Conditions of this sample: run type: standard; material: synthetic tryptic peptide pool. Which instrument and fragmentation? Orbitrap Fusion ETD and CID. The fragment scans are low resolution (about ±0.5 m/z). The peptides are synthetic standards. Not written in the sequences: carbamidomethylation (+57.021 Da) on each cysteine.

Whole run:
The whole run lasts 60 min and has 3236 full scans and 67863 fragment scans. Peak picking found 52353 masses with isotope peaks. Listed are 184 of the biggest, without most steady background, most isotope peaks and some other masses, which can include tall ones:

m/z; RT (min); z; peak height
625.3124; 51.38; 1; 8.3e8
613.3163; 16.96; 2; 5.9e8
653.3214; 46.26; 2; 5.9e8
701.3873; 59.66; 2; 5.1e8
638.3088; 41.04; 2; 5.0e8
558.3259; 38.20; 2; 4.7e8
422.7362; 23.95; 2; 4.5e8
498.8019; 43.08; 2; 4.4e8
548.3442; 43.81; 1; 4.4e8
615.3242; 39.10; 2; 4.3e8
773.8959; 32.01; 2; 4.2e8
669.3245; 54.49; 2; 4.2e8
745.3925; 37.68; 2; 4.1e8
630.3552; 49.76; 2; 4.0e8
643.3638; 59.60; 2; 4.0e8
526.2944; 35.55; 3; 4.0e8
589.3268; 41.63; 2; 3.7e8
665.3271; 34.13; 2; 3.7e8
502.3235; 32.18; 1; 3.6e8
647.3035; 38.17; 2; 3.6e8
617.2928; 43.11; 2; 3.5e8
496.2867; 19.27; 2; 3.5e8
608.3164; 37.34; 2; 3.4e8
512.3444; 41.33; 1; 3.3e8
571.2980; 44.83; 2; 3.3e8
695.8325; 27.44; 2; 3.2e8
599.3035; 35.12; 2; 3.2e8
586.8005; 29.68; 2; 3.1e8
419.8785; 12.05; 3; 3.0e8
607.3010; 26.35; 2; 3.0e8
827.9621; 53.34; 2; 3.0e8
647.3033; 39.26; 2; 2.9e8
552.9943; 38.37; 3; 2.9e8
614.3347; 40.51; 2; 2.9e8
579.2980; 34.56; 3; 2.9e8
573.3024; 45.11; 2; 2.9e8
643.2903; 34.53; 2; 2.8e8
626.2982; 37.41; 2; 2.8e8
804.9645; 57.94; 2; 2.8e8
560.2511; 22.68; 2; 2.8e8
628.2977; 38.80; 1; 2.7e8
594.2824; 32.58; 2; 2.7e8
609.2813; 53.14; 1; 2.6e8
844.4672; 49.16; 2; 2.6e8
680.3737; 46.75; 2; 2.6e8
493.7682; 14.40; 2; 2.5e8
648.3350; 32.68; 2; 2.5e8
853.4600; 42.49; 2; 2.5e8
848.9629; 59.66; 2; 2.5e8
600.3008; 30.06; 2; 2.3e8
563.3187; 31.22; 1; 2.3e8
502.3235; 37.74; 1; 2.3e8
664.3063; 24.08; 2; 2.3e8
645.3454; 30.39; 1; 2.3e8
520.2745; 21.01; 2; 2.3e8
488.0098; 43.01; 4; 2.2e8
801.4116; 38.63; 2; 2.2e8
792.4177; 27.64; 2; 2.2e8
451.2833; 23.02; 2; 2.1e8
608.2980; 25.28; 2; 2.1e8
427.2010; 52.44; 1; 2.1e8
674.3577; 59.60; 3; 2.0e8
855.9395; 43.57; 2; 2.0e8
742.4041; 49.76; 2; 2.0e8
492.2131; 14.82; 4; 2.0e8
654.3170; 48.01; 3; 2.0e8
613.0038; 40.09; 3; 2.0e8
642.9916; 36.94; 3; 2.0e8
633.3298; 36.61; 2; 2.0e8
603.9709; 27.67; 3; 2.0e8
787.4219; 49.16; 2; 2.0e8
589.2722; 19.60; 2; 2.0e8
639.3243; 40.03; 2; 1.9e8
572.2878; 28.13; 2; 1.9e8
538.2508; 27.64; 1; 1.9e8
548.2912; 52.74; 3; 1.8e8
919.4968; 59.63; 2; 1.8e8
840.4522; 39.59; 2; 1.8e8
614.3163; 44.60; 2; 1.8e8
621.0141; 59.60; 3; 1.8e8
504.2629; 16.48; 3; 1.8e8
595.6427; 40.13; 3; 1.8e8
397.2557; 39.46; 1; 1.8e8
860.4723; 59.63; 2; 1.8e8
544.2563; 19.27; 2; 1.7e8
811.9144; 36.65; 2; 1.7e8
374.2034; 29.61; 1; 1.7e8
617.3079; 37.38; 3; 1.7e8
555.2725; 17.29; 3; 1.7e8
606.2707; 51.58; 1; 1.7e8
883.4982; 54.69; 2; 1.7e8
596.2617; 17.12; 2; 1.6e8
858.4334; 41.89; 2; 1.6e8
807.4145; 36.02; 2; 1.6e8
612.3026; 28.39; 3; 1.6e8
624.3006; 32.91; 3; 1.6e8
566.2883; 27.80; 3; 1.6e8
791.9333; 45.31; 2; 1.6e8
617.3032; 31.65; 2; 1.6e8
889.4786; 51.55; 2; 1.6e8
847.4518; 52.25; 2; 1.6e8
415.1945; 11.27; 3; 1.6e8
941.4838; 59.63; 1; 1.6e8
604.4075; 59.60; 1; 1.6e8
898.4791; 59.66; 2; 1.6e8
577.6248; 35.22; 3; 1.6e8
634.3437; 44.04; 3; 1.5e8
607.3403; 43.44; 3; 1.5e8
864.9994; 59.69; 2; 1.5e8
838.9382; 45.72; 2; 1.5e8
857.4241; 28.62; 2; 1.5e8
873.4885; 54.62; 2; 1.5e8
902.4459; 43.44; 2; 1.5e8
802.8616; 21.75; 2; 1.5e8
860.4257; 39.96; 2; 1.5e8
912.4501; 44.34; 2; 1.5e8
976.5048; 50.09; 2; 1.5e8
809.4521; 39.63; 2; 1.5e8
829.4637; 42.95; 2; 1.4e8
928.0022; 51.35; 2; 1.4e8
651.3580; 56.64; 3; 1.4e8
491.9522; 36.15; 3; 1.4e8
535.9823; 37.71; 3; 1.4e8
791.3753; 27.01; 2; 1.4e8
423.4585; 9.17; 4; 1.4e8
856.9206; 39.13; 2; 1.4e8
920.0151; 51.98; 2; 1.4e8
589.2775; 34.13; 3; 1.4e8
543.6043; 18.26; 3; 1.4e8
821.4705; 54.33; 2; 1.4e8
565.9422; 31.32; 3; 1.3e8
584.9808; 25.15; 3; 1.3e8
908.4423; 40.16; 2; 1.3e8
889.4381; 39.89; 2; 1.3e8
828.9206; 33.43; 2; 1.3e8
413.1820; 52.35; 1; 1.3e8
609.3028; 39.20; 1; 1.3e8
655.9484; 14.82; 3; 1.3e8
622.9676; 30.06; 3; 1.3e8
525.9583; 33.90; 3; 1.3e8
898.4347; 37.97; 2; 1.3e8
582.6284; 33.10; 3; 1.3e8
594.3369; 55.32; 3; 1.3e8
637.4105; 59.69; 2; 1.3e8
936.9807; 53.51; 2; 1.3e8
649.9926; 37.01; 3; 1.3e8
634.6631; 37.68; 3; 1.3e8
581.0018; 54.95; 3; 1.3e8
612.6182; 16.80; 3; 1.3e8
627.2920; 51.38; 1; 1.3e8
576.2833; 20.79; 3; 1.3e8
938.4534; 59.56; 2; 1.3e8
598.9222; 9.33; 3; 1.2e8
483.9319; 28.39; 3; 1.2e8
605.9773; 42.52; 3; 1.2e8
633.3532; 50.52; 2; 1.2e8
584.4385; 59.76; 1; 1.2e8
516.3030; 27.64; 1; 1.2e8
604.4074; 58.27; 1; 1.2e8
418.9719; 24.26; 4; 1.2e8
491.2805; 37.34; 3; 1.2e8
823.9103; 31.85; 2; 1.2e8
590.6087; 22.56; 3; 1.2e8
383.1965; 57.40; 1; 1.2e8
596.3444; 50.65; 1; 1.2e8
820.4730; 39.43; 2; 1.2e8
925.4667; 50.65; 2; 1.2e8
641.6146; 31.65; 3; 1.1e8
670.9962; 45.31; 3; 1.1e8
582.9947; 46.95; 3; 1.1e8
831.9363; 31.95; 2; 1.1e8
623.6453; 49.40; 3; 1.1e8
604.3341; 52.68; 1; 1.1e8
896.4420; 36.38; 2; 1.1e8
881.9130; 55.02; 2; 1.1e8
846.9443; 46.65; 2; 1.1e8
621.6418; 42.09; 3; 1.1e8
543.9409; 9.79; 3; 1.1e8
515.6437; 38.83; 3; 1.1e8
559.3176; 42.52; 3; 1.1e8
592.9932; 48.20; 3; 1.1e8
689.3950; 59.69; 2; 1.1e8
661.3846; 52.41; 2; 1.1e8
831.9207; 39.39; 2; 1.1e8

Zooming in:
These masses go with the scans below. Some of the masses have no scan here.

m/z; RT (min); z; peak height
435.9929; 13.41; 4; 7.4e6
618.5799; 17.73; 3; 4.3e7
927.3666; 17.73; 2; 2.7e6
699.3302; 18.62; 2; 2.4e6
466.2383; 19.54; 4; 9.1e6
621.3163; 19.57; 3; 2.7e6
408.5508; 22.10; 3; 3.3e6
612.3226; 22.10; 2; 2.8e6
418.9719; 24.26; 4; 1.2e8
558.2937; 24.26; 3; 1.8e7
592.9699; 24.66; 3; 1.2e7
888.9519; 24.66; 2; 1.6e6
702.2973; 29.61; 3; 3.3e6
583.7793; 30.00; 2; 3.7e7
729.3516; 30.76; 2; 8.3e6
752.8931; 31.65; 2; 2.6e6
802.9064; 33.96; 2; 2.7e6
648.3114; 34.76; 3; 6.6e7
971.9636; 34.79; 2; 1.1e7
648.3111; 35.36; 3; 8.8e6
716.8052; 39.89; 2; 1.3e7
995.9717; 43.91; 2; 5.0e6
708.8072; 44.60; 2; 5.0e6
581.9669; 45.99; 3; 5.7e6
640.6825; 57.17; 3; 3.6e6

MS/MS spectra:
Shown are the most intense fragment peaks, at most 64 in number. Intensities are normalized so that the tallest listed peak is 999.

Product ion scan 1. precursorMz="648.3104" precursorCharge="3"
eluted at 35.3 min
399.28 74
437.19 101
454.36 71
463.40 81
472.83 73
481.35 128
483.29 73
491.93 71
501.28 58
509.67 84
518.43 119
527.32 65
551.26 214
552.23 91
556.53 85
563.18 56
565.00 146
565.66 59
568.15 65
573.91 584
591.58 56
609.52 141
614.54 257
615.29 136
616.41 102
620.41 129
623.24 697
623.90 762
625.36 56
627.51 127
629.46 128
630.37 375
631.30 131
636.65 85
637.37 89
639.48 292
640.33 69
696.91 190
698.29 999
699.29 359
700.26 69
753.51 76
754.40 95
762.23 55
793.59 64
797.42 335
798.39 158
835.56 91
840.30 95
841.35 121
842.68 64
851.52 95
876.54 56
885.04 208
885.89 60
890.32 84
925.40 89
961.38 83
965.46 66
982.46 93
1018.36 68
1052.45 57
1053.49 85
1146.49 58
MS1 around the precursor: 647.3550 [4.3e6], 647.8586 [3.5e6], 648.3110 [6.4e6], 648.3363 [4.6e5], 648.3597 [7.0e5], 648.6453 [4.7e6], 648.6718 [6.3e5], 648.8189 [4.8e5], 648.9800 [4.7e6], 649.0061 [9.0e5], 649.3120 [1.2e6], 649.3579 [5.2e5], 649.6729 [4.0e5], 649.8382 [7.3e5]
Interpreted peaks: y3+ at 437.19, y4+ at 551.26, y5+ at 698.29, y6+ at 797.42, y6++ at 399.28, y7+ at 925.40, y7++ at 463.40, y8+ at 982.46, y8++ at 491.93, y9+ at 1053.49, y9++ at 527.32, y10++ at 591.58, b6+ at 762.23, b8+ at 961.38, b8++ at 481.35, b9+ at 1018.36, b9++ at 509.67, b10+ at 1146.49, b10++ at 573.91, b11++ at 623.24, b12++ at 696.91, b14++ at 835.56, b15++ at 885.04, y8-NH3+ at 965.46, b7+ or y15++ at 890.32, y4+ M+1 at 552.23, y5+ M+1 at 699.29, y6+ M+1 at 798.39
Possible sequences:
1) YFHNAEQAGQVFNYVR (prob. 99%)

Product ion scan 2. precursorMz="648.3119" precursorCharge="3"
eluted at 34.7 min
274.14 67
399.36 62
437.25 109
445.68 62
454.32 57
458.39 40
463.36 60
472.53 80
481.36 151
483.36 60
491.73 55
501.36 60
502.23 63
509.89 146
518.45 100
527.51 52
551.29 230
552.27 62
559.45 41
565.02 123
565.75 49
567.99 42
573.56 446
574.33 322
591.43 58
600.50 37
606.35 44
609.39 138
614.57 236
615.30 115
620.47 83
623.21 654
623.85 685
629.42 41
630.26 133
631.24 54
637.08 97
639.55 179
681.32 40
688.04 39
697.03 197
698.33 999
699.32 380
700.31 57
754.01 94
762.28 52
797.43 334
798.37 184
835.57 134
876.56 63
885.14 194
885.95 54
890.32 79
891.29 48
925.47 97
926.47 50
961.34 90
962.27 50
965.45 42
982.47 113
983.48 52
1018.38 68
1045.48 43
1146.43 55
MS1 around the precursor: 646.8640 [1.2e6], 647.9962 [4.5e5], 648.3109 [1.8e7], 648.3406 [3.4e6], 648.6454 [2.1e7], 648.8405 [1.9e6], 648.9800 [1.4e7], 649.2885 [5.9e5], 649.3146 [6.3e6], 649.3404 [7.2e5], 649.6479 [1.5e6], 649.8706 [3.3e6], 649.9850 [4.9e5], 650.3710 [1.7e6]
Same precursor as scan 1. Recurring here: scan 1's y5+, y6+, y7+, y7++, y8+, y8++, y9++ and y10++.
Interpreted peaks: y2+ at 274.14, y3+ at 437.25, y4+ at 551.29, y5+ at 698.33, y6+ at 797.43, y7+ at 925.47, y7++ at 463.36, y8+ at 982.47, y8++ at 491.73, y9++ at 527.51, y10++ at 591.43, b6+ at 762.28, b7+ at 890.32, b7++ at 445.68, b8+ at 961.34, b8++ at 481.36, b9+ at 1018.38, b9++ at 509.89, b10+ at 1146.43, b10++ at 573.56, b11++ at 623.21, b12++ at 697.03, b13++ at 754.01, b14++ at 835.57, b15++ at 885.14, y5-NH3+ at 681.32, y8-NH3+ at 965.45, b5-H2O+ at 615.30, b10-H2O++ at 565.02, y4+ M+1 at 552.27, y5+ M+1 at 699.32, y6+ M+1 at 798.37, b7+ M+1 at 891.29, y7+ M+1 at 926.47, b8+ M+1 at 962.27, y8+ M+1 at 983.48
Possible sequences:
1) YFHNAEQAGQVFNYVR (prob. 99%)

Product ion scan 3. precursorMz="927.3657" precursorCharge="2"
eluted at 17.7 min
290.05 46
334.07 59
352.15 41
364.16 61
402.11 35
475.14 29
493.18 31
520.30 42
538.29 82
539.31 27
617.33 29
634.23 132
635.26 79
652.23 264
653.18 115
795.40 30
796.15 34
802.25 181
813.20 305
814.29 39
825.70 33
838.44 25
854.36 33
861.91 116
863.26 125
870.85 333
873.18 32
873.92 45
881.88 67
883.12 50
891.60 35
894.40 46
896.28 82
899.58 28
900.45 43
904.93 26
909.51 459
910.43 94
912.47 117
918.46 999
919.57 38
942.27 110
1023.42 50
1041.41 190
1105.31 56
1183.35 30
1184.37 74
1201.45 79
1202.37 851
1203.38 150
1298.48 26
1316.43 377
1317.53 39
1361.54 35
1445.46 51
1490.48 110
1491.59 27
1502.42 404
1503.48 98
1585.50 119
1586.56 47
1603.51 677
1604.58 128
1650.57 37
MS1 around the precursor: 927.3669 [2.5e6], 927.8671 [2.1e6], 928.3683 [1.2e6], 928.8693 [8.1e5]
Interpreted peaks: y3+ at 364.16, y4+ at 493.18, y5+ at 653.18, y6+ at 813.20, y7+ at 942.27, y8+ at 1105.31, y9+ at 1202.37, y10+ at 1316.43, y11+ at 1445.46, y12+ at 1502.42, y13+ at 1603.51, y13++ at 802.25, y14++ at 870.85, b3+ at 352.15, b5+ at 538.29, b6+ at 652.23, b8+ at 912.47, b9+ at 1041.41, b10+ at 1201.45, b11+ at 1361.54, b12+ at 1490.48, b13+ at 1650.57, y4-H2O+ at 475.14, y6-NH3+ at 796.15, y10-H2O+ at 1298.48, y13-H2O+ at 1585.50, y14-H2O++ at 861.91, b3-H2O+ at 334.07, b5-H2O+ at 520.30, b6-H2O+ at 634.23, b8-H2O+ at 894.40, b9-H2O+ at 1023.42, b10-H2O+ at 1183.35, prec-H2O++ at 918.46, b5+ M+1 at 539.31, y6+ M+1 at 814.29, y9+ M+1 at 1203.38, y10+ M+1 at 1317.53, b12+ M+1 at 1491.59, y12+ M+1 at 1503.48, y13+ M+1 at 1604.58
Possible sequences:
1) IHTGENPYECCECGK (prob. 99%)

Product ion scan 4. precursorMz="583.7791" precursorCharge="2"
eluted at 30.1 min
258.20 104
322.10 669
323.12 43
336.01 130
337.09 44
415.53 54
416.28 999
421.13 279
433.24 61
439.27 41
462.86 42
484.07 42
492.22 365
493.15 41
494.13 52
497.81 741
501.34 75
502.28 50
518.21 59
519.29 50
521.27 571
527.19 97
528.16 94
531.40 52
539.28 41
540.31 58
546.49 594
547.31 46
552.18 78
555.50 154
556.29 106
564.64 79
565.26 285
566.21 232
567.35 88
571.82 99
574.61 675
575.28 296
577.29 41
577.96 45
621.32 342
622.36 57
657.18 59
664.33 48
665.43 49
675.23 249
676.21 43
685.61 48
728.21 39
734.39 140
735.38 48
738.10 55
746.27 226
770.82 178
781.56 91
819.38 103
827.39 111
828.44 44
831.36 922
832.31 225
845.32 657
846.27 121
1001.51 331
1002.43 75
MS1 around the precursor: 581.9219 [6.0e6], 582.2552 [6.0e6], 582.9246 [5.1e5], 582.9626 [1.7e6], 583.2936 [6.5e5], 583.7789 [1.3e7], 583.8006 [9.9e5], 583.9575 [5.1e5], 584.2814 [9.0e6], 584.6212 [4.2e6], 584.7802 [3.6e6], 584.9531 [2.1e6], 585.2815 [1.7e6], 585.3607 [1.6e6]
Interpreted peaks: y2+ at 322.10, y3+ at 421.13, y4+ at 492.22, y5+ at 621.32, y6+ at 734.39, y7+ at 831.36, y7++ at 416.28, y8++ at 497.81, y9++ at 555.50, b3+ at 336.01, b4+ at 433.24, b6+ at 675.23, b7+ at 746.27, b8+ at 845.32, b9+ at 1001.51, b6-H2O+ at 657.18, b7-H2O+ at 728.21, b8-H2O+ at 827.39, a5+ at 518.21, prec-H2O++ at 574.61, y4+ M+1 at 493.15, y5+ M+1 at 622.36, b6+ M+1 at 676.21, y6+ M+1 at 735.38, b8-H2O+ M+1 at 828.44, y7+ M+1 at 832.31, b8+ M+1 at 846.27, b9+ M+1 at 1002.43
Possible sequences:
1) GDYPLEAVRM[Oxidation] (prob. 99%)

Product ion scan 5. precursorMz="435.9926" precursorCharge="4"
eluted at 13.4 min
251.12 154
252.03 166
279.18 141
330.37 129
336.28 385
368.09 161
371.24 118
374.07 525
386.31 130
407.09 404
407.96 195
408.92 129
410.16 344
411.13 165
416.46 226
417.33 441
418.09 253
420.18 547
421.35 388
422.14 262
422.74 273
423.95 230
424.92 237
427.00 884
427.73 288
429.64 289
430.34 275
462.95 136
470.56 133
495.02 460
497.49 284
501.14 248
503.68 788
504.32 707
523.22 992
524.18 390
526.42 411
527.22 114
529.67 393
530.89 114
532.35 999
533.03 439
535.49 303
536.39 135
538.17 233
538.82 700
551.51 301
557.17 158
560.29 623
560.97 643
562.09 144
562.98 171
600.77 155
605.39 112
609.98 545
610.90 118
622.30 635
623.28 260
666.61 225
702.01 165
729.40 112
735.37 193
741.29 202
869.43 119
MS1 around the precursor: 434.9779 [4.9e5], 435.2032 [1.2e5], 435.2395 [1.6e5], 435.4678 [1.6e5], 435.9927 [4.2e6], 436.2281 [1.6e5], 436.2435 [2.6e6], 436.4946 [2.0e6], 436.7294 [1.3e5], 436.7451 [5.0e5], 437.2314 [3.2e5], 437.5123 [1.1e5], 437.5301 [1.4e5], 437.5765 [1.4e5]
Interpreted peaks: y4+ at 420.18, y5+ at 557.17, y7+ at 741.29, y8+ at 869.43, y9++ at 503.68, y10++ at 560.29, y10+++ at 374.07, y11++ at 609.98, y11+++ at 407.09, y12++ at 666.61, y13++ at 702.01, y15+++ at 535.49, b2+ at 252.03, b4+ at 410.16, b5+ at 523.22, b6+ at 622.30, b7+ at 735.37, b9++ at 501.14, b5+ M+1 at 524.18, b6+ M+1 at 623.28
Possible sequences:
1) HNSALVIHKAIHSGEK (prob. 99%)

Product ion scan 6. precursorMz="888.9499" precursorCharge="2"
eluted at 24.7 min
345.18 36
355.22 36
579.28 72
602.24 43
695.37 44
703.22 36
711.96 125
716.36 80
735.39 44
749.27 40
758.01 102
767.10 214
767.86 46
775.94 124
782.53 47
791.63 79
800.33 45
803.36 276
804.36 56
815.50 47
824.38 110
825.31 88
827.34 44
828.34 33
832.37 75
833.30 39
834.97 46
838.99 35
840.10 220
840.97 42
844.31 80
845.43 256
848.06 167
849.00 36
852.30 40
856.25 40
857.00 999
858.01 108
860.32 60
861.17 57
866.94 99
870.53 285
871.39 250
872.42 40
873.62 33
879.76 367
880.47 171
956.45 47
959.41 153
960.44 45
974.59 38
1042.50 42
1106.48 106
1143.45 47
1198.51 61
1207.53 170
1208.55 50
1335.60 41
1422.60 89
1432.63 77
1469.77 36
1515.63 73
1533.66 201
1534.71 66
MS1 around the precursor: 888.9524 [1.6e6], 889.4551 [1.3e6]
Interpreted peaks: y3+ at 345.18, y5+ at 579.28, y6+ at 716.36, y7+ at 803.36, y9+ at 959.41, y10+ at 1106.48, y11+ at 1207.53, y12+ at 1335.60, y13+ at 1422.60, y13++ at 711.96, y14++ at 775.94, y15++ at 832.37, b3+ at 355.22, b9+ at 974.59, b11+ at 1198.51, b13+ at 1432.63, b14+ at 1533.66, b7-H2O+ at 800.33, b9-H2O+ at 956.45, b14-H2O+ at 1515.63, prec-H2O++ at 879.76, y7+ M+1 at 804.36, y9+ M+1 at 960.44, y11+ M+1 at 1208.55, b14+ M+1 at 1534.71
Possible sequences:
1) LLQSQTM[Oxidation]GVSHSFTPK (prob. 99%)

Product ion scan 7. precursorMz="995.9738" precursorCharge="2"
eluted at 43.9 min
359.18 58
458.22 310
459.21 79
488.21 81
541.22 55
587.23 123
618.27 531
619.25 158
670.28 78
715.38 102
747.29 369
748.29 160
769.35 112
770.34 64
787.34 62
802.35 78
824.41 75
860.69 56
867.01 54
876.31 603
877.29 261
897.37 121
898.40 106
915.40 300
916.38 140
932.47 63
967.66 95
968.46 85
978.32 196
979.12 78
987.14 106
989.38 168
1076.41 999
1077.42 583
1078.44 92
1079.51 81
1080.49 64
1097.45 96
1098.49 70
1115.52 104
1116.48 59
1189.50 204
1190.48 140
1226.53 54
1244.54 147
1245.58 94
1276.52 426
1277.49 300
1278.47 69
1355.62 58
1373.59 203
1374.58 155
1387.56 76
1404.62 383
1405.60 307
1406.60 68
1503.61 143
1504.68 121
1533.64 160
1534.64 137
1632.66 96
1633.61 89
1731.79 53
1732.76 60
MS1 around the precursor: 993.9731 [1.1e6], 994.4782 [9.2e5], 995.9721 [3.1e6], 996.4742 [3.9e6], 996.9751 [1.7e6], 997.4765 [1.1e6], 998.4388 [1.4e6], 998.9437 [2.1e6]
Interpreted peaks: y3+ at 458.22, y4+ at 618.27, y5+ at 747.29, y6+ at 876.31, y7+ at 989.38, y8+ at 1076.41, y9+ at 1189.50, y10+ at 1276.52, y11+ at 1404.62, y12+ at 1503.61, y13+ at 1632.66, y14+ at 1731.79, b3+ at 359.18, b4+ at 488.21, b5+ at 587.23, b6+ at 715.38, b7+ at 802.35, b8+ at 915.40, b10+ at 1115.52, b11+ at 1244.54, b12+ at 1373.59, b13+ at 1533.64, y11-NH3+ at 1387.56, b8-H2O+ at 897.37, b10-H2O+ at 1097.45, b11-H2O+ at 1226.53, b12-H2O+ at 1355.62, prec-H2O++ at 987.14, y3+ M+1 at 459.21, y4+ M+1 at 619.25, y5+ M+1 at 748.29, y6+ M+1 at 877.29, b8+ M+1 at 916.38, y8+ M+1 at 1077.42, b10+ M+1 at 1116.48, y9+ M+1 at 1190.48, b11+ M+1 at 1245.58, y10+ M+1 at 1277.49, b12+ M+1 at 1374.58, y11+ M+1 at 1405.60, y12+ M+1 at 1504.68, b13+ M+1 at 1534.64, y13+ M+1 at 1633.61, y14+ M+1 at 1732.76
Possible sequences:
1) MQVEVQSLSLEECPWR (prob. 99%)

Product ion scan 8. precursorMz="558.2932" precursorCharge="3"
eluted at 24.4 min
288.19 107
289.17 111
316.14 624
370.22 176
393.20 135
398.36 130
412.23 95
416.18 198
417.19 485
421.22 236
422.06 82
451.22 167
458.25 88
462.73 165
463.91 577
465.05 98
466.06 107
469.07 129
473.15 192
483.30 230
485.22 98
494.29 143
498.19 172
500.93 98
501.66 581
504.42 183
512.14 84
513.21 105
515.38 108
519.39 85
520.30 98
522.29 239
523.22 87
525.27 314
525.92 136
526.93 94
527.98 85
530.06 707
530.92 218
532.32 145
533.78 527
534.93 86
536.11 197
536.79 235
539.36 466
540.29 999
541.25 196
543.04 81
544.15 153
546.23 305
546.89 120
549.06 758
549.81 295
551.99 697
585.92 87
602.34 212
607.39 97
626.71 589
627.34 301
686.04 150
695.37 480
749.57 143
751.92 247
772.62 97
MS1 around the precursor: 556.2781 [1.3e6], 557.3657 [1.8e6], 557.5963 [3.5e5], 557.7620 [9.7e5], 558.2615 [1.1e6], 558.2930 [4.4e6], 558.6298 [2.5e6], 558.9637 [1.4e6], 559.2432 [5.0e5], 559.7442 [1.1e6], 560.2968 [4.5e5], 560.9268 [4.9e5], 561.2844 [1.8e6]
Interpreted peaks: y4+ at 473.15, y5+ at 602.34, y9++ at 462.73, y10++ at 498.19, y11++ at 533.78, y12++ at 626.71, y13++ at 695.37, y13+++ at 463.91, y14++ at 751.92, y14+++ at 501.66, b4+ at 421.22, b5+ at 607.39, b4+ M+1 at 422.06
Possible sequences:
1) VALHWAAGAGHEQAVR (prob. 99%)

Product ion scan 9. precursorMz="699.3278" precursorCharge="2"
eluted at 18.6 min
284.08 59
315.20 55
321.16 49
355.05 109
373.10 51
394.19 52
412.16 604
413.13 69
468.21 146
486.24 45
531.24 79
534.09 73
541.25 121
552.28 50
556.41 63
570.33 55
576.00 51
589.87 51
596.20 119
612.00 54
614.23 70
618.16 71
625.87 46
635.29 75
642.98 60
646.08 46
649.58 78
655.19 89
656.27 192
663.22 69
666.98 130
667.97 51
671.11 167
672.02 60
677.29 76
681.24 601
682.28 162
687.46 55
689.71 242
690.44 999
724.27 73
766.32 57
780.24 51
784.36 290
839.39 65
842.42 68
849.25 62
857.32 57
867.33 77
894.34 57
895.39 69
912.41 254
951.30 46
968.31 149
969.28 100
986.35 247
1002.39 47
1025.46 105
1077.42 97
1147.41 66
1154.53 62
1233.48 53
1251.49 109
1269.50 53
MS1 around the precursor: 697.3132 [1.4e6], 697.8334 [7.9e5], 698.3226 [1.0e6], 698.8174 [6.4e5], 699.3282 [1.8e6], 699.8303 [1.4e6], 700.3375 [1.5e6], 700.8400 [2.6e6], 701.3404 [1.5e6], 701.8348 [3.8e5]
Interpreted peaks: y3+ at 315.20, y4+ at 412.16, y5+ at 541.25, y6+ at 656.27, y7+ at 784.36, y8+ at 912.41, y9+ at 1025.46, y10+ at 1154.53, b3+ at 373.10, b4+ at 486.24, b5+ at 614.23, b7+ at 857.32, b8+ at 986.35, b11+ at 1251.49, y4-H2O+ at 394.19, y7-H2O+ at 766.32, y8-H2O+ at 894.34, y8-NH3+ at 895.39, b3-H2O+ at 355.05, b4-H2O+ at 468.21, b5-H2O+ at 596.20, b6-H2O+ at 724.27, b7-H2O+ at 839.39, b8-H2O+ at 968.31, b11-H2O+ at 1233.48, prec-H2O++ at 690.44, y4+ M+1 at 413.13
Possible sequences:
1) ENELQQDEPPAK (prob. 99%)

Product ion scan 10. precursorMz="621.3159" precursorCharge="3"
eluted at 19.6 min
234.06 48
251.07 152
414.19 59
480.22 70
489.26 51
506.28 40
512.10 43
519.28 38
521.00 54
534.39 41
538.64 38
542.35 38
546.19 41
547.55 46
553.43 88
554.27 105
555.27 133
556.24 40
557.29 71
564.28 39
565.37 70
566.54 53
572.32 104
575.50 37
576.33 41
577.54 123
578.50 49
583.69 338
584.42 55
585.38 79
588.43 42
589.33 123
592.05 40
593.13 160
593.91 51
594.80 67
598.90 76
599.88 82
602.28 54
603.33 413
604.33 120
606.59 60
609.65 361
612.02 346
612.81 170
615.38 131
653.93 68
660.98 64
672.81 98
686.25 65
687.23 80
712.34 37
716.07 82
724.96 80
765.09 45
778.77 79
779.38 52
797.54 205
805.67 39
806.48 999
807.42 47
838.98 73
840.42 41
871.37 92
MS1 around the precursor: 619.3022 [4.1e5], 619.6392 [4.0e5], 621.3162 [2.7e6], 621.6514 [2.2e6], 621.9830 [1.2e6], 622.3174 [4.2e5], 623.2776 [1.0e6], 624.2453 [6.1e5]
Interpreted peaks: y6+ at 712.34, y7+ at 840.42, y8++ at 489.26, y11++ at 660.98, y12++ at 724.96, y13++ at 806.48, y14+++ at 583.69, b2+ at 251.07, b3+ at 414.19, b4+ at 542.35, b10++ at 653.93, b14+++ at 572.32, y12-H2O++ at 716.07, y13-H2O++ at 797.54, b13+++ or y9++ at 553.43, prec-H2O+++ at 615.38
Possible sequences:
1) LHYQLTEHQRIHTGE (prob. 99%)

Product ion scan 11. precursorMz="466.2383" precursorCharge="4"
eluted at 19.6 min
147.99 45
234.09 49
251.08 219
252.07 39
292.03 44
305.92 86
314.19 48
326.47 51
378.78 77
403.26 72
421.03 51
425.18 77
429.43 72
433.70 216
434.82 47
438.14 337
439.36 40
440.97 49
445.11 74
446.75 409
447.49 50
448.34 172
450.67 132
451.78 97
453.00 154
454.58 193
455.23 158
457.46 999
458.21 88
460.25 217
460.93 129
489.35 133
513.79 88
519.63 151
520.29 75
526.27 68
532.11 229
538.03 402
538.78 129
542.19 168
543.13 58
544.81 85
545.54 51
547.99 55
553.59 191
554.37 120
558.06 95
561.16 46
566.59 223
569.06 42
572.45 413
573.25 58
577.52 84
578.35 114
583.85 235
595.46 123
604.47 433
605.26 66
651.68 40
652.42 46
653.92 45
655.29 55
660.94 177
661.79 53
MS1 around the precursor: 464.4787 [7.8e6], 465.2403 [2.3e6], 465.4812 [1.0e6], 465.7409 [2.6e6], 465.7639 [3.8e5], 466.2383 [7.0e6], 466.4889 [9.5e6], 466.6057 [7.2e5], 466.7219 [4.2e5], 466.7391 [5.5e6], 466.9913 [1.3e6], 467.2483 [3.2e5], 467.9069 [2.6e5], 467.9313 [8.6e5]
Same neutral mass as scan 10, in a different charge state and at about the same time. The peaks in common include scan 10's b2+, b4+, b10++, b14+++, y8++, y11++ and y14+++.
Interpreted peaks: y1+ at 147.99, y8++ at 489.35, y10++ at 604.47, y11++ at 660.94, y13+++ at 538.03, y14+++ at 583.85, b2+ at 251.08, b4+ at 542.19, b5+ at 655.29, b10++ at 653.92, b14+++ at 572.45, y4-H2O+ at 425.18, b13+++ or y9++ at 553.59, b4+ M+1 at 543.13
Possible sequences:
1) LHYQLTEHQRIHTGE (prob. 99%)

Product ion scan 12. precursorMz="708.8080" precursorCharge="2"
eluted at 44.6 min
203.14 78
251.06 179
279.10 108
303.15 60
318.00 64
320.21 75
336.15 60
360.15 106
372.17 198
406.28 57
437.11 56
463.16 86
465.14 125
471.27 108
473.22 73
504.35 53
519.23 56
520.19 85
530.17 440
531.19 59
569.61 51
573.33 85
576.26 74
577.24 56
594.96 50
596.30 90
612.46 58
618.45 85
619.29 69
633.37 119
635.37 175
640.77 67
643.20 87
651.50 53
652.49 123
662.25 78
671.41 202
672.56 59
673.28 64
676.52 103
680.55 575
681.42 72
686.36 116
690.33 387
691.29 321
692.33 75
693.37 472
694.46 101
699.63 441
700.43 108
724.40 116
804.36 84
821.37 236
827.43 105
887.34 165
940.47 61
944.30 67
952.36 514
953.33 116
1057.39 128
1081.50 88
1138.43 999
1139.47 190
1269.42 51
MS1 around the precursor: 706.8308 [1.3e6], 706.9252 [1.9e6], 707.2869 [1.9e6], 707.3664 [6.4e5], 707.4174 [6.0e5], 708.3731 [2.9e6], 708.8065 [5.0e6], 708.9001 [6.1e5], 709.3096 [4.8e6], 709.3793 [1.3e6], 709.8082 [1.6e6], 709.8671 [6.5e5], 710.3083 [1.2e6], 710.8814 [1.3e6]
Interpreted peaks: y3+ at 360.15, y4+ at 473.22, y5+ at 530.17, y6+ at 693.37, y7+ at 821.37, y8+ at 952.36, y9+ at 1081.50, y10+ at 1138.43, y11+ at 1269.42, y11++ at 635.37, b2+ at 279.10, b3+ at 336.15, b4+ at 465.14, b5+ at 596.30, b7+ at 887.34, b8+ at 944.30, b9+ at 1057.39, b11++ at 671.41, y7-NH3+ at 804.36, b3-H2O+ at 318.00, a2+ at 251.06, a4+ at 437.11, prec-H2O++ at 699.63, y5+ M+1 at 531.19, y6+ M+1 at 694.46, y8+ M+1 at 953.33, y10+ M+1 at 1139.47
Possible sequences:
1) FMGEMQYGLFHG (prob. 99%)

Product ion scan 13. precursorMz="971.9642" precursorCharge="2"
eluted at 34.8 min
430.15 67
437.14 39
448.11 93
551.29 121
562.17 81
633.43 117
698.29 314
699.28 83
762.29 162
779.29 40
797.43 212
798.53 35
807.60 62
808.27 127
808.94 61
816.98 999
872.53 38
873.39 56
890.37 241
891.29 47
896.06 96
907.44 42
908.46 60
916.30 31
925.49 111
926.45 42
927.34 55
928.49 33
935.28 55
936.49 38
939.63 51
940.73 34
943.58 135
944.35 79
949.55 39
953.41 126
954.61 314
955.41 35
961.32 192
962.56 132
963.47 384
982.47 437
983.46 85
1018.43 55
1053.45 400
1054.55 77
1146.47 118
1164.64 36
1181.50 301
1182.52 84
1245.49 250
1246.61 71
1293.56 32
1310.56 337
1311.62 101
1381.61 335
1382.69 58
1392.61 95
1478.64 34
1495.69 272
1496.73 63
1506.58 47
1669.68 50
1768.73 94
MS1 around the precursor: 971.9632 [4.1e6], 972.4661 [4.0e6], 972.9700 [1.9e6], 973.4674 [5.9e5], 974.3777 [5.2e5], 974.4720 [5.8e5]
Same neutral mass as scan 2, at another charge and at about the same time. Recurring here: scan 2's b9+, b10+, y3+, y4+, y5+, y6+, y7+ and y8+.
Interpreted peaks: y3+ at 437.14, y4+ at 551.29, y5+ at 698.29, y6+ at 797.43, y7+ at 925.49, y8+ at 982.47, y9+ at 1053.45, y10+ at 1181.50, y11+ at 1310.56, y12+ at 1381.61, y13+ at 1495.69, y14++ at 816.98, b3+ at 448.11, b4+ at 562.17, b5+ at 633.43, b6+ at 762.29, b7+ at 890.37, b8+ at 961.32, b9+ at 1018.43, b10+ at 1146.47, b11+ at 1245.49, b12+ at 1392.61, b13+ at 1506.58, b14+ at 1669.68, b15+ at 1768.73, y6-H2O+ at 779.29, y7-H2O+ at 907.44, y7-NH3+ at 908.46, y10-NH3+ at 1164.64, y11-NH3+ at 1293.56, b3-H2O+ at 430.15, b7-NH3+ at 873.39, y5+ M+1 at 699.28, y6+ M+1 at 798.53, b7+ M+1 at 891.29, y7+ M+1 at 926.45, y8+ M+1 at 983.46, y9+ M+1 at 1054.55, y10+ M+1 at 1182.52, b11+ M+1 at 1246.61, y11+ M+1 at 1311.62, y12+ M+1 at 1382.69, y13+ M+1 at 1496.73
Possible sequences:
1) YFHNAEQAGQVFNYVR (prob. 99%)

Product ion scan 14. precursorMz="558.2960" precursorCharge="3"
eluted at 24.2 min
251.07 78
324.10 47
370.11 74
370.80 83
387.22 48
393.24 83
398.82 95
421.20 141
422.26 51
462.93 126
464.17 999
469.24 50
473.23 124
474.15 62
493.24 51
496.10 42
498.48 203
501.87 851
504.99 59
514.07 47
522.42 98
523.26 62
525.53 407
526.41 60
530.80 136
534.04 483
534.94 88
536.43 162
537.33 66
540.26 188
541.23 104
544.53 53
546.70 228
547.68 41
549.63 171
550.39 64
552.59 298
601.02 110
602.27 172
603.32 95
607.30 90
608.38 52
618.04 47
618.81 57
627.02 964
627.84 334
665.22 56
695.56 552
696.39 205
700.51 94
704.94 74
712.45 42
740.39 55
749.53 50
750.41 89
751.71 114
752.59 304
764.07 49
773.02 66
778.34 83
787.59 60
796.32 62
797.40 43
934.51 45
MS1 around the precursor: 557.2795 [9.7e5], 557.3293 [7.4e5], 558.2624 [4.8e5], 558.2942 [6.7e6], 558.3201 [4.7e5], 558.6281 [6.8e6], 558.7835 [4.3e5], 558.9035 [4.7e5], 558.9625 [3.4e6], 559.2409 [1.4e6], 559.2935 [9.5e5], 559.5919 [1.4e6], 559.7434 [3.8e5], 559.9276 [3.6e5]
Same precursor as scan 8 and at about the same time. Shared peaks include scan 8's y9++, y10++, y11++, y12++, y13++, y13+++, y14++ and y14+++.
Interpreted peaks: y4+ at 473.23, y5+ at 602.27, y7+ at 796.32, y7++ at 398.82, y9++ at 462.93, y10++ at 498.48, y11++ at 534.04, y12++ at 627.02, y13++ at 695.56, y13+++ at 464.17, y14++ at 751.71, y14+++ at 501.87, y15++ at 787.59, y15+++ at 525.53, b4+ at 421.20, b5+ at 607.30, b7+ at 749.53, b10+ at 934.51, b11++ at 536.43, b12++ at 601.02, b14++ at 700.51, a4+ at 393.24, y7-H2O+ or y15-H2O++ at 778.34, prec-H2O+++ at 552.59, b4+ M+1 at 422.26
Possible sequences:
1) VALHWAAGAGHEQAVR (prob. 99%)

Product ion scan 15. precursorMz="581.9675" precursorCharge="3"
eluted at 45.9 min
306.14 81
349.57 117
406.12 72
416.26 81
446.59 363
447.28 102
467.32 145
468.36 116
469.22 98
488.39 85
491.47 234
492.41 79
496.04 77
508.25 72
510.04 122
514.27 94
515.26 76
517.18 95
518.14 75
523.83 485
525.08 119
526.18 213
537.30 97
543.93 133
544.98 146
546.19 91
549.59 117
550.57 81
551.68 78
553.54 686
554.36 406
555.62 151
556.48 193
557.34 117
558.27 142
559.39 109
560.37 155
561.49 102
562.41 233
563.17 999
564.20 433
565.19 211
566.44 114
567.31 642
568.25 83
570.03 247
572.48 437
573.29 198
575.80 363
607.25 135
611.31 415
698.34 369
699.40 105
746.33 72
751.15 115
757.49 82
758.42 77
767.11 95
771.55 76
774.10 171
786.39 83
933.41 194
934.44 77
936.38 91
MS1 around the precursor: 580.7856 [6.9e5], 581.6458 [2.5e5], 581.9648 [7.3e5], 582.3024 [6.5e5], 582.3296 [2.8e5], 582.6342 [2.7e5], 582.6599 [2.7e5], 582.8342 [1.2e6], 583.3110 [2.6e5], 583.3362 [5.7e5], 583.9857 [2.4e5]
Interpreted peaks: y5+ at 514.27, y6+ at 611.31, y7+ at 698.34, y7++ at 349.57, y8++ at 406.12, b6+ at 786.39, b7+ at 933.41, b7++ at 467.32, b8++ at 523.83, b9++ at 567.31, y7+ M+1 at 699.40, b7+ M+1 at 934.44
Possible sequences:
1) IHVCLYFISPTGHSL (prob. 99%)

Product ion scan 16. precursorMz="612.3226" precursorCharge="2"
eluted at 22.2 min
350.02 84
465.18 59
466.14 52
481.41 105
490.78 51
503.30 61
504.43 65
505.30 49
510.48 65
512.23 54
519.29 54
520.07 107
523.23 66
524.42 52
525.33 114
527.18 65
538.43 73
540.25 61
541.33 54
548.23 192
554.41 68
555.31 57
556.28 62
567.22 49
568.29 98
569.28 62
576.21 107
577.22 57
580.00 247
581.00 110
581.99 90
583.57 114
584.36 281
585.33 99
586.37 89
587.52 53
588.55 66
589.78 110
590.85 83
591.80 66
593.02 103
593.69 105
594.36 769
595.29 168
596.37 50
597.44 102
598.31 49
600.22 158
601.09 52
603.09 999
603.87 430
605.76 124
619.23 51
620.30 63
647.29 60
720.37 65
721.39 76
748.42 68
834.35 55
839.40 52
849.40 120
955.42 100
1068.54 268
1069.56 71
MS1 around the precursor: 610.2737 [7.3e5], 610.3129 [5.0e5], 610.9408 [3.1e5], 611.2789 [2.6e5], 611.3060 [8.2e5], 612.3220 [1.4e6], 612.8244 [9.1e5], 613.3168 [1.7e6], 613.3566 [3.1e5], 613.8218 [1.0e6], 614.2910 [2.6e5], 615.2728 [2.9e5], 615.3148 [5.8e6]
Interpreted peaks: y5+ at 647.29, y6+ at 748.42, y7+ at 849.40, y9++ at 525.33, b9+ at 955.42, b10+ at 1068.54, prec-H2O++ at 603.09, b10+ M+1 at 1069.56
Possible sequences:
1) SSSLTTHQIIH (prob. 99%)

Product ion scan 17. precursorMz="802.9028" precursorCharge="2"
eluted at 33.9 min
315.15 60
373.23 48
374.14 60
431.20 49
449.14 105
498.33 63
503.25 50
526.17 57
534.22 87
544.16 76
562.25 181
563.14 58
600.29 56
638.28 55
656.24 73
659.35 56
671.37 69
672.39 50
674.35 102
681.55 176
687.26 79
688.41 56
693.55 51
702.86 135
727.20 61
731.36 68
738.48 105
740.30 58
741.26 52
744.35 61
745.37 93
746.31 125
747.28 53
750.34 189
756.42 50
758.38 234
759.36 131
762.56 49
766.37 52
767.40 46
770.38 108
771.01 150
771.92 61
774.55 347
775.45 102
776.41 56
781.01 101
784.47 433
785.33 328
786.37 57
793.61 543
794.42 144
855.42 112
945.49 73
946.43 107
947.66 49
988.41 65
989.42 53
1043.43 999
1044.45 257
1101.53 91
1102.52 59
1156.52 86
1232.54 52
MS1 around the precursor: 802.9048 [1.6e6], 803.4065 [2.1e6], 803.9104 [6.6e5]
Interpreted peaks: y3+ at 374.14, y4+ at 534.22, y6+ at 750.34, y8+ at 946.43, y9+ at 1043.43, y10+ at 1156.52, y12++ at 702.86, y13++ at 746.31, b4+ at 449.14, b5+ at 562.25, b6+ at 659.35, b7+ at 756.42, b8+ at 855.42, b4-H2O+ at 431.20, b5-H2O+ at 544.16, prec-H2O++ at 793.61, b5+ M+1 at 563.14, y9+ M+1 at 1044.45
Possible sequences:
1) ISTM[Oxidation]LPPVSECINK (prob. 99%)

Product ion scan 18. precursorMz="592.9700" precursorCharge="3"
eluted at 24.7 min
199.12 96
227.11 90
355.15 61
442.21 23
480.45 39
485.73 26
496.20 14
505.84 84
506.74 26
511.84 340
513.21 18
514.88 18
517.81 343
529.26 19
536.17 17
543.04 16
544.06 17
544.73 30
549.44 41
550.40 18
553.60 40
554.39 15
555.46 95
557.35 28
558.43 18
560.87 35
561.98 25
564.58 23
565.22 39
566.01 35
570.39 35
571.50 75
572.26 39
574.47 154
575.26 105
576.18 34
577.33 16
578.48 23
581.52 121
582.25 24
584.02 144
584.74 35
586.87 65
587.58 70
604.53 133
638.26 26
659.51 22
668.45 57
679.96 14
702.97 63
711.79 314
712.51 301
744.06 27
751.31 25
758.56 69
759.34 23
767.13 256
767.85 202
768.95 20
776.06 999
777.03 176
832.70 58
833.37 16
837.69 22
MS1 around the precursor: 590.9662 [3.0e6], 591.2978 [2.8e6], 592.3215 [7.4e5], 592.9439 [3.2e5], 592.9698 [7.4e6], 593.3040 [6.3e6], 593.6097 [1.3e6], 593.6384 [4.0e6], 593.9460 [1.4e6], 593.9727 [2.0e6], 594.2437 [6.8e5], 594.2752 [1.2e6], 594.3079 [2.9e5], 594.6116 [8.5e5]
The same neutral mass as scan 6, at another charge and at about the same time. The peaks in common include that scan's b3+, y13++ and y14++.
Interpreted peaks: y9++ at 480.45, y11++ at 604.53, y12++ at 668.45, y13++ at 711.79, y14++ at 776.06, y14+++ at 517.81, y15+++ at 555.46, b3+ at 355.15, b4+ at 442.21, b5+ at 570.39, b14++ at 767.85, a2+ at 199.12, b2+ or y2-NH3+ at 227.11
Possible sequences:
1) LLQSQTM[Oxidation]GVSHSFTPK (prob. 99%)

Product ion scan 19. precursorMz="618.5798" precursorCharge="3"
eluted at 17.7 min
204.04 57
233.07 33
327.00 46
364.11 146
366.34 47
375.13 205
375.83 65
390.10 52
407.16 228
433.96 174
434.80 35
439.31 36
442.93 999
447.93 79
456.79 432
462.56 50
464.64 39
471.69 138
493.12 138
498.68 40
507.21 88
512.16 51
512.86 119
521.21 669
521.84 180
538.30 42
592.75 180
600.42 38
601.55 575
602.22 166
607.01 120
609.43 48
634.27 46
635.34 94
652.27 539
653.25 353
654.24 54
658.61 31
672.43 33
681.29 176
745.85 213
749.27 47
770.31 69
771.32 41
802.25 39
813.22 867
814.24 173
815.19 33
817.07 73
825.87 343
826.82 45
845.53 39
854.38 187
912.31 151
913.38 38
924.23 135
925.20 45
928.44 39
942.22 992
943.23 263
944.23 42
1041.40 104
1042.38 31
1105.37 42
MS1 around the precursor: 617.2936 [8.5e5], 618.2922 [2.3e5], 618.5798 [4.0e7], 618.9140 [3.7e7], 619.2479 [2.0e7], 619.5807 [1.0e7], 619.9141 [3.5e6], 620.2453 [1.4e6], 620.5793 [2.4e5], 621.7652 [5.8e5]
Same neutral mass as scan 3, at another charge and at about the same time. Shared peaks include scan 3's b8+, b9+, y3+, y4+, y6+, y7+, y8+ and y13++.
Interpreted peaks: y2+ at 204.04, y3+ at 364.11, y4+ at 493.12, y6+ at 813.22, y6++ at 407.16, y7+ at 942.22, y7++ at 471.69, y8+ at 1105.37, y10++ at 658.61, y13++ at 802.25, b5+ at 538.30, b6+ at 652.27, b7+ at 749.27, b7++ at 375.13, b8+ at 912.31, b8++ at 456.79, b9+ at 1041.40, b9++ at 521.21, b11++ at 681.29, b12++ at 745.85, b13++ at 825.87, b14++ at 854.38, y7-H2O+ at 924.23, b2-H2O+ at 233.07, b6-H2O+ at 634.27, b9-H2O++ at 512.16, y9++ or b10++ at 601.55, y6+ M+1 at 814.24, b8+ M+1 at 913.38, y7+ M+1 at 943.23, b9+ M+1 at 1042.38
Possible sequences:
1) IHTGENPYECCECGK (prob. 99%)

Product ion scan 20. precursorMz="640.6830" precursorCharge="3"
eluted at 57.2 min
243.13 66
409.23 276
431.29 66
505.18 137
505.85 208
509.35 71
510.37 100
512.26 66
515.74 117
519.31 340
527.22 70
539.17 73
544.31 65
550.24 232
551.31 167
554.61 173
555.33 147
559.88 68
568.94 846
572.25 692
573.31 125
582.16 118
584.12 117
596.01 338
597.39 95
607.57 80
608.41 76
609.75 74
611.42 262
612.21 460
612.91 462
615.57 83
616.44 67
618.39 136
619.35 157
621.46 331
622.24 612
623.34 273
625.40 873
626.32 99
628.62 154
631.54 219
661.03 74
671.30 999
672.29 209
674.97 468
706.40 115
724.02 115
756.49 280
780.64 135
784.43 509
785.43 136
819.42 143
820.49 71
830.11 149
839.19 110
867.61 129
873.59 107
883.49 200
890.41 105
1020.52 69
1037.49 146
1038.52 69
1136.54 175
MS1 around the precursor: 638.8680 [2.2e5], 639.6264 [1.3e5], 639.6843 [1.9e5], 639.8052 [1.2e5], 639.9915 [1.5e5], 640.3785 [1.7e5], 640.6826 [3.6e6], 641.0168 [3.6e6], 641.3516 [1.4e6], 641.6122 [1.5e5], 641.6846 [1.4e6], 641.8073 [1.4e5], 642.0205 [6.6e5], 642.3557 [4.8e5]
Interpreted peaks: y3+ at 409.23, y4+ at 572.25, y5+ at 671.30, y6+ at 784.43, y7+ at 883.49, y8++ at 515.74, y14++ at 867.61, b6+ at 706.40, b7+ at 819.42, b8+ at 890.41, b9+ at 1037.49, b9++ at 519.31, b10+ at 1136.54, b10++ at 568.94, b11++ at 625.40, b12++ at 674.97, b13++ at 756.49, b14++ at 830.11, b15++ at 873.59, b9-NH3+ at 1020.52, b9-H2O++ at 510.37, b10-H2O++ at 559.88, y4+ M+1 at 573.31, y5+ M+1 at 672.29, y6+ M+1 at 785.43, b7+ M+1 at 820.49, b9+ M+1 at 1038.52
Possible sequences:
1) VSDKYLLAM[Oxidation]VIVYFSR (prob. 99%)

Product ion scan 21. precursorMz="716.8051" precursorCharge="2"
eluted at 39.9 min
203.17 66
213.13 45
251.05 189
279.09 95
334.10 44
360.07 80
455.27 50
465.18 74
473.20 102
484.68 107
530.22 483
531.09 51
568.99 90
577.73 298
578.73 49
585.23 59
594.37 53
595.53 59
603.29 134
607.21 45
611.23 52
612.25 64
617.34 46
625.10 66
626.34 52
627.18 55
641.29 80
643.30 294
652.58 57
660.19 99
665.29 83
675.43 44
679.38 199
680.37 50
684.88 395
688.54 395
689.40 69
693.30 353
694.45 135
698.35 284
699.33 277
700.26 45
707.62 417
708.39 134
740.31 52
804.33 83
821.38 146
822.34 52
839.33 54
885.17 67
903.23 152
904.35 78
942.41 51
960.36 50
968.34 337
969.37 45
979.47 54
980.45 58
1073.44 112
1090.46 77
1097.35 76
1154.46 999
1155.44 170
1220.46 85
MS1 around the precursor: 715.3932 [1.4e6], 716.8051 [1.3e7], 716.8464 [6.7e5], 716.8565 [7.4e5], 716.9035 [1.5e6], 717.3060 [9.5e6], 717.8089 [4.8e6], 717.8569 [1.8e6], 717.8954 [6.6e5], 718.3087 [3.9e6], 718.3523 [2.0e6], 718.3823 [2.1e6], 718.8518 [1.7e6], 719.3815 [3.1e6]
Relative to scan 12, the neutral mass is about 15.99 Da heavier. Shared peaks include that scan's b2+, b4+, y3+, y4+, y5+, y6+ and y7+. Moved by the same mass, divided by the ion's charge: that scan's b5+ to 612.25, b7+ to 903.23, b8+ to 960.36, b9+ to 1073.44, b11++ to 679.38.
Interpreted peaks: y2+ at 213.13, y3+ at 360.07, y4+ at 473.20, y5+ at 530.22, y6+ at 693.30, y7+ at 821.38, y8+ at 968.34, y8++ at 484.68, y9+ at 1097.35, y10+ at 1154.46, y10++ at 577.73, y11++ at 643.30, b2+ at 279.09, b4+ at 465.18, b5+ at 612.25, b6+ at 740.31, b7+ at 903.23, b8+ at 960.36, b9+ at 1073.44, b10+ at 1220.46, b11++ at 679.38, y4-H2O+ at 455.27, y7-NH3+ at 804.33, b8-H2O+ at 942.41, a2+ at 251.05, prec-H2O++ at 707.62, y5+ M+1 at 531.09, y6+ M+1 at 694.45, y7+ M+1 at 822.34, b7+ M+1 at 904.35, y8+ M+1 at 969.37, y10+ M+1 at 1155.44
Possible sequences:
1) FMGEM[Oxidation]QYGLFHG (prob. 99%)

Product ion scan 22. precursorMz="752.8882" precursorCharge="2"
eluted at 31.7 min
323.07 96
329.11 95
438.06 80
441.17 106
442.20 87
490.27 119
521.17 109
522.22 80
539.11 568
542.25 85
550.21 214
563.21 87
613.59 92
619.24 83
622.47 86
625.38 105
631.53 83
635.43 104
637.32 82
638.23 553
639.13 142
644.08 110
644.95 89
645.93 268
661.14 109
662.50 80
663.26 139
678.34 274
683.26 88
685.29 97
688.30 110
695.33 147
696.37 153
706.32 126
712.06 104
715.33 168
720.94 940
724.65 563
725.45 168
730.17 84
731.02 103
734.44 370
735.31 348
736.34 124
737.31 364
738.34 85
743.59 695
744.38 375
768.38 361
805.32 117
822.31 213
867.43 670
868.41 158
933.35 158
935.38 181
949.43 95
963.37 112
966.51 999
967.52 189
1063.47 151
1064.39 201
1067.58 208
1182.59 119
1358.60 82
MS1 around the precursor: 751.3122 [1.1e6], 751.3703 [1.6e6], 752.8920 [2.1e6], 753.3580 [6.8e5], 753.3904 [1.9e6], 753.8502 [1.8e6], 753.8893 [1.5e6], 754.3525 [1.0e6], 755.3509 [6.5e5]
Interpreted peaks: y3+ at 323.07, y4+ at 438.06, y5+ at 539.11, y6+ at 638.23, y7+ at 737.31, y9+ at 963.37, y13++ at 696.37, b5+ at 542.25, b7+ at 768.38, b8+ at 867.43, b9+ at 966.51, b10+ at 1067.58, b11+ at 1182.59, b12++ at 635.43, b6-H2O+ at 637.32, b9-NH3+ at 949.43, a3+ at 329.11, prec-H2O++ at 743.59, y6+ M+1 at 639.13, y7+ M+1 at 738.34, b8+ M+1 at 868.41, b9+ M+1 at 967.52
Possible sequences:
1) IENGKLIVVTDSCG (prob. 99%)

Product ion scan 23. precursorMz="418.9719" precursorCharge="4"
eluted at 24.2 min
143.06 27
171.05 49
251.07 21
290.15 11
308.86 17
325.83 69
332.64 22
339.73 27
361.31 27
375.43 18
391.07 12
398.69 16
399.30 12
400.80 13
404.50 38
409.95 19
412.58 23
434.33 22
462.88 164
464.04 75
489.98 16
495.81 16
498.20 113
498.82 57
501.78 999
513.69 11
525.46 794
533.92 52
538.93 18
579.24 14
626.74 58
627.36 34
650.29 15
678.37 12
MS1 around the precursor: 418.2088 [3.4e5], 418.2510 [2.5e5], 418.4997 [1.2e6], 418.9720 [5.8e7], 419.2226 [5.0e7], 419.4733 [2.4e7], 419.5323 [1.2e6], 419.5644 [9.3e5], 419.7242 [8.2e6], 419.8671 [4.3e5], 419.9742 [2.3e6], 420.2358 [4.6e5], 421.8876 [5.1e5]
Same neutral mass as scan 8, at another charge and at about the same time. The peaks in common include scan 8's y9++, y10++, y11++, y12++ and y14+++.
Interpreted peaks: y8++ at 434.33, y9++ at 462.88, y10++ at 498.20, y10+++ at 332.64, y11++ at 533.92, y12++ at 626.74, y14+++ at 501.78, y15+++ at 525.46, b2+ at 171.05, b6++ at 339.73, a2+ at 143.06
Possible sequences:
1) VALHWAAGAGHEQAVR (prob. 99%)

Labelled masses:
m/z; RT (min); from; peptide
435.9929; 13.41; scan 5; HNSALVIHKAIHSGEK
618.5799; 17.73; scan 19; IHTGENPYECCECGK
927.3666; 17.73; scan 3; IHTGENPYECCECGK
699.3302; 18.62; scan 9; ENELQQDEPPAK
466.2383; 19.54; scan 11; LHYQLTEHQRIHTGE
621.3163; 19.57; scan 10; LHYQLTEHQRIHTGE
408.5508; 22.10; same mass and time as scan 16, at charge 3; SSSLTTHQIIH
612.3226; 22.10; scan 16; SSSLTTHQIIH
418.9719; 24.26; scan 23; VALHWAAGAGHEQAVR
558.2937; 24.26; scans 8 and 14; VALHWAAGAGHEQAVR
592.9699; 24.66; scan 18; LLQSQTM[Oxidation]GVSHSFTPK
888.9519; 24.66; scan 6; LLQSQTM[Oxidation]GVSHSFTPK
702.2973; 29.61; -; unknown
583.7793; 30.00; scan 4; GDYPLEAVRM[Oxidation]
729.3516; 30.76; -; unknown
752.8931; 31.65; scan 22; IENGKLIVVTDSCG
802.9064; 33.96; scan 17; ISTM[Oxidation]LPPVSECINK
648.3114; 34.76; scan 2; YFHNAEQAGQVFNYVR
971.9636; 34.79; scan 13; YFHNAEQAGQVFNYVR
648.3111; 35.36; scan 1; YFHNAEQAGQVFNYVR
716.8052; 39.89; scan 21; FMGEM[Oxidation]QYGLFHG
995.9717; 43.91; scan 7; MQVEVQSLSLEECPWR
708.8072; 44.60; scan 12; FMGEMQYGLFHG
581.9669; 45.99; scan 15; IHVCLYFISPTGHSL
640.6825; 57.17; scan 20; VSDKYLLAM[Oxidation]VIVYFSR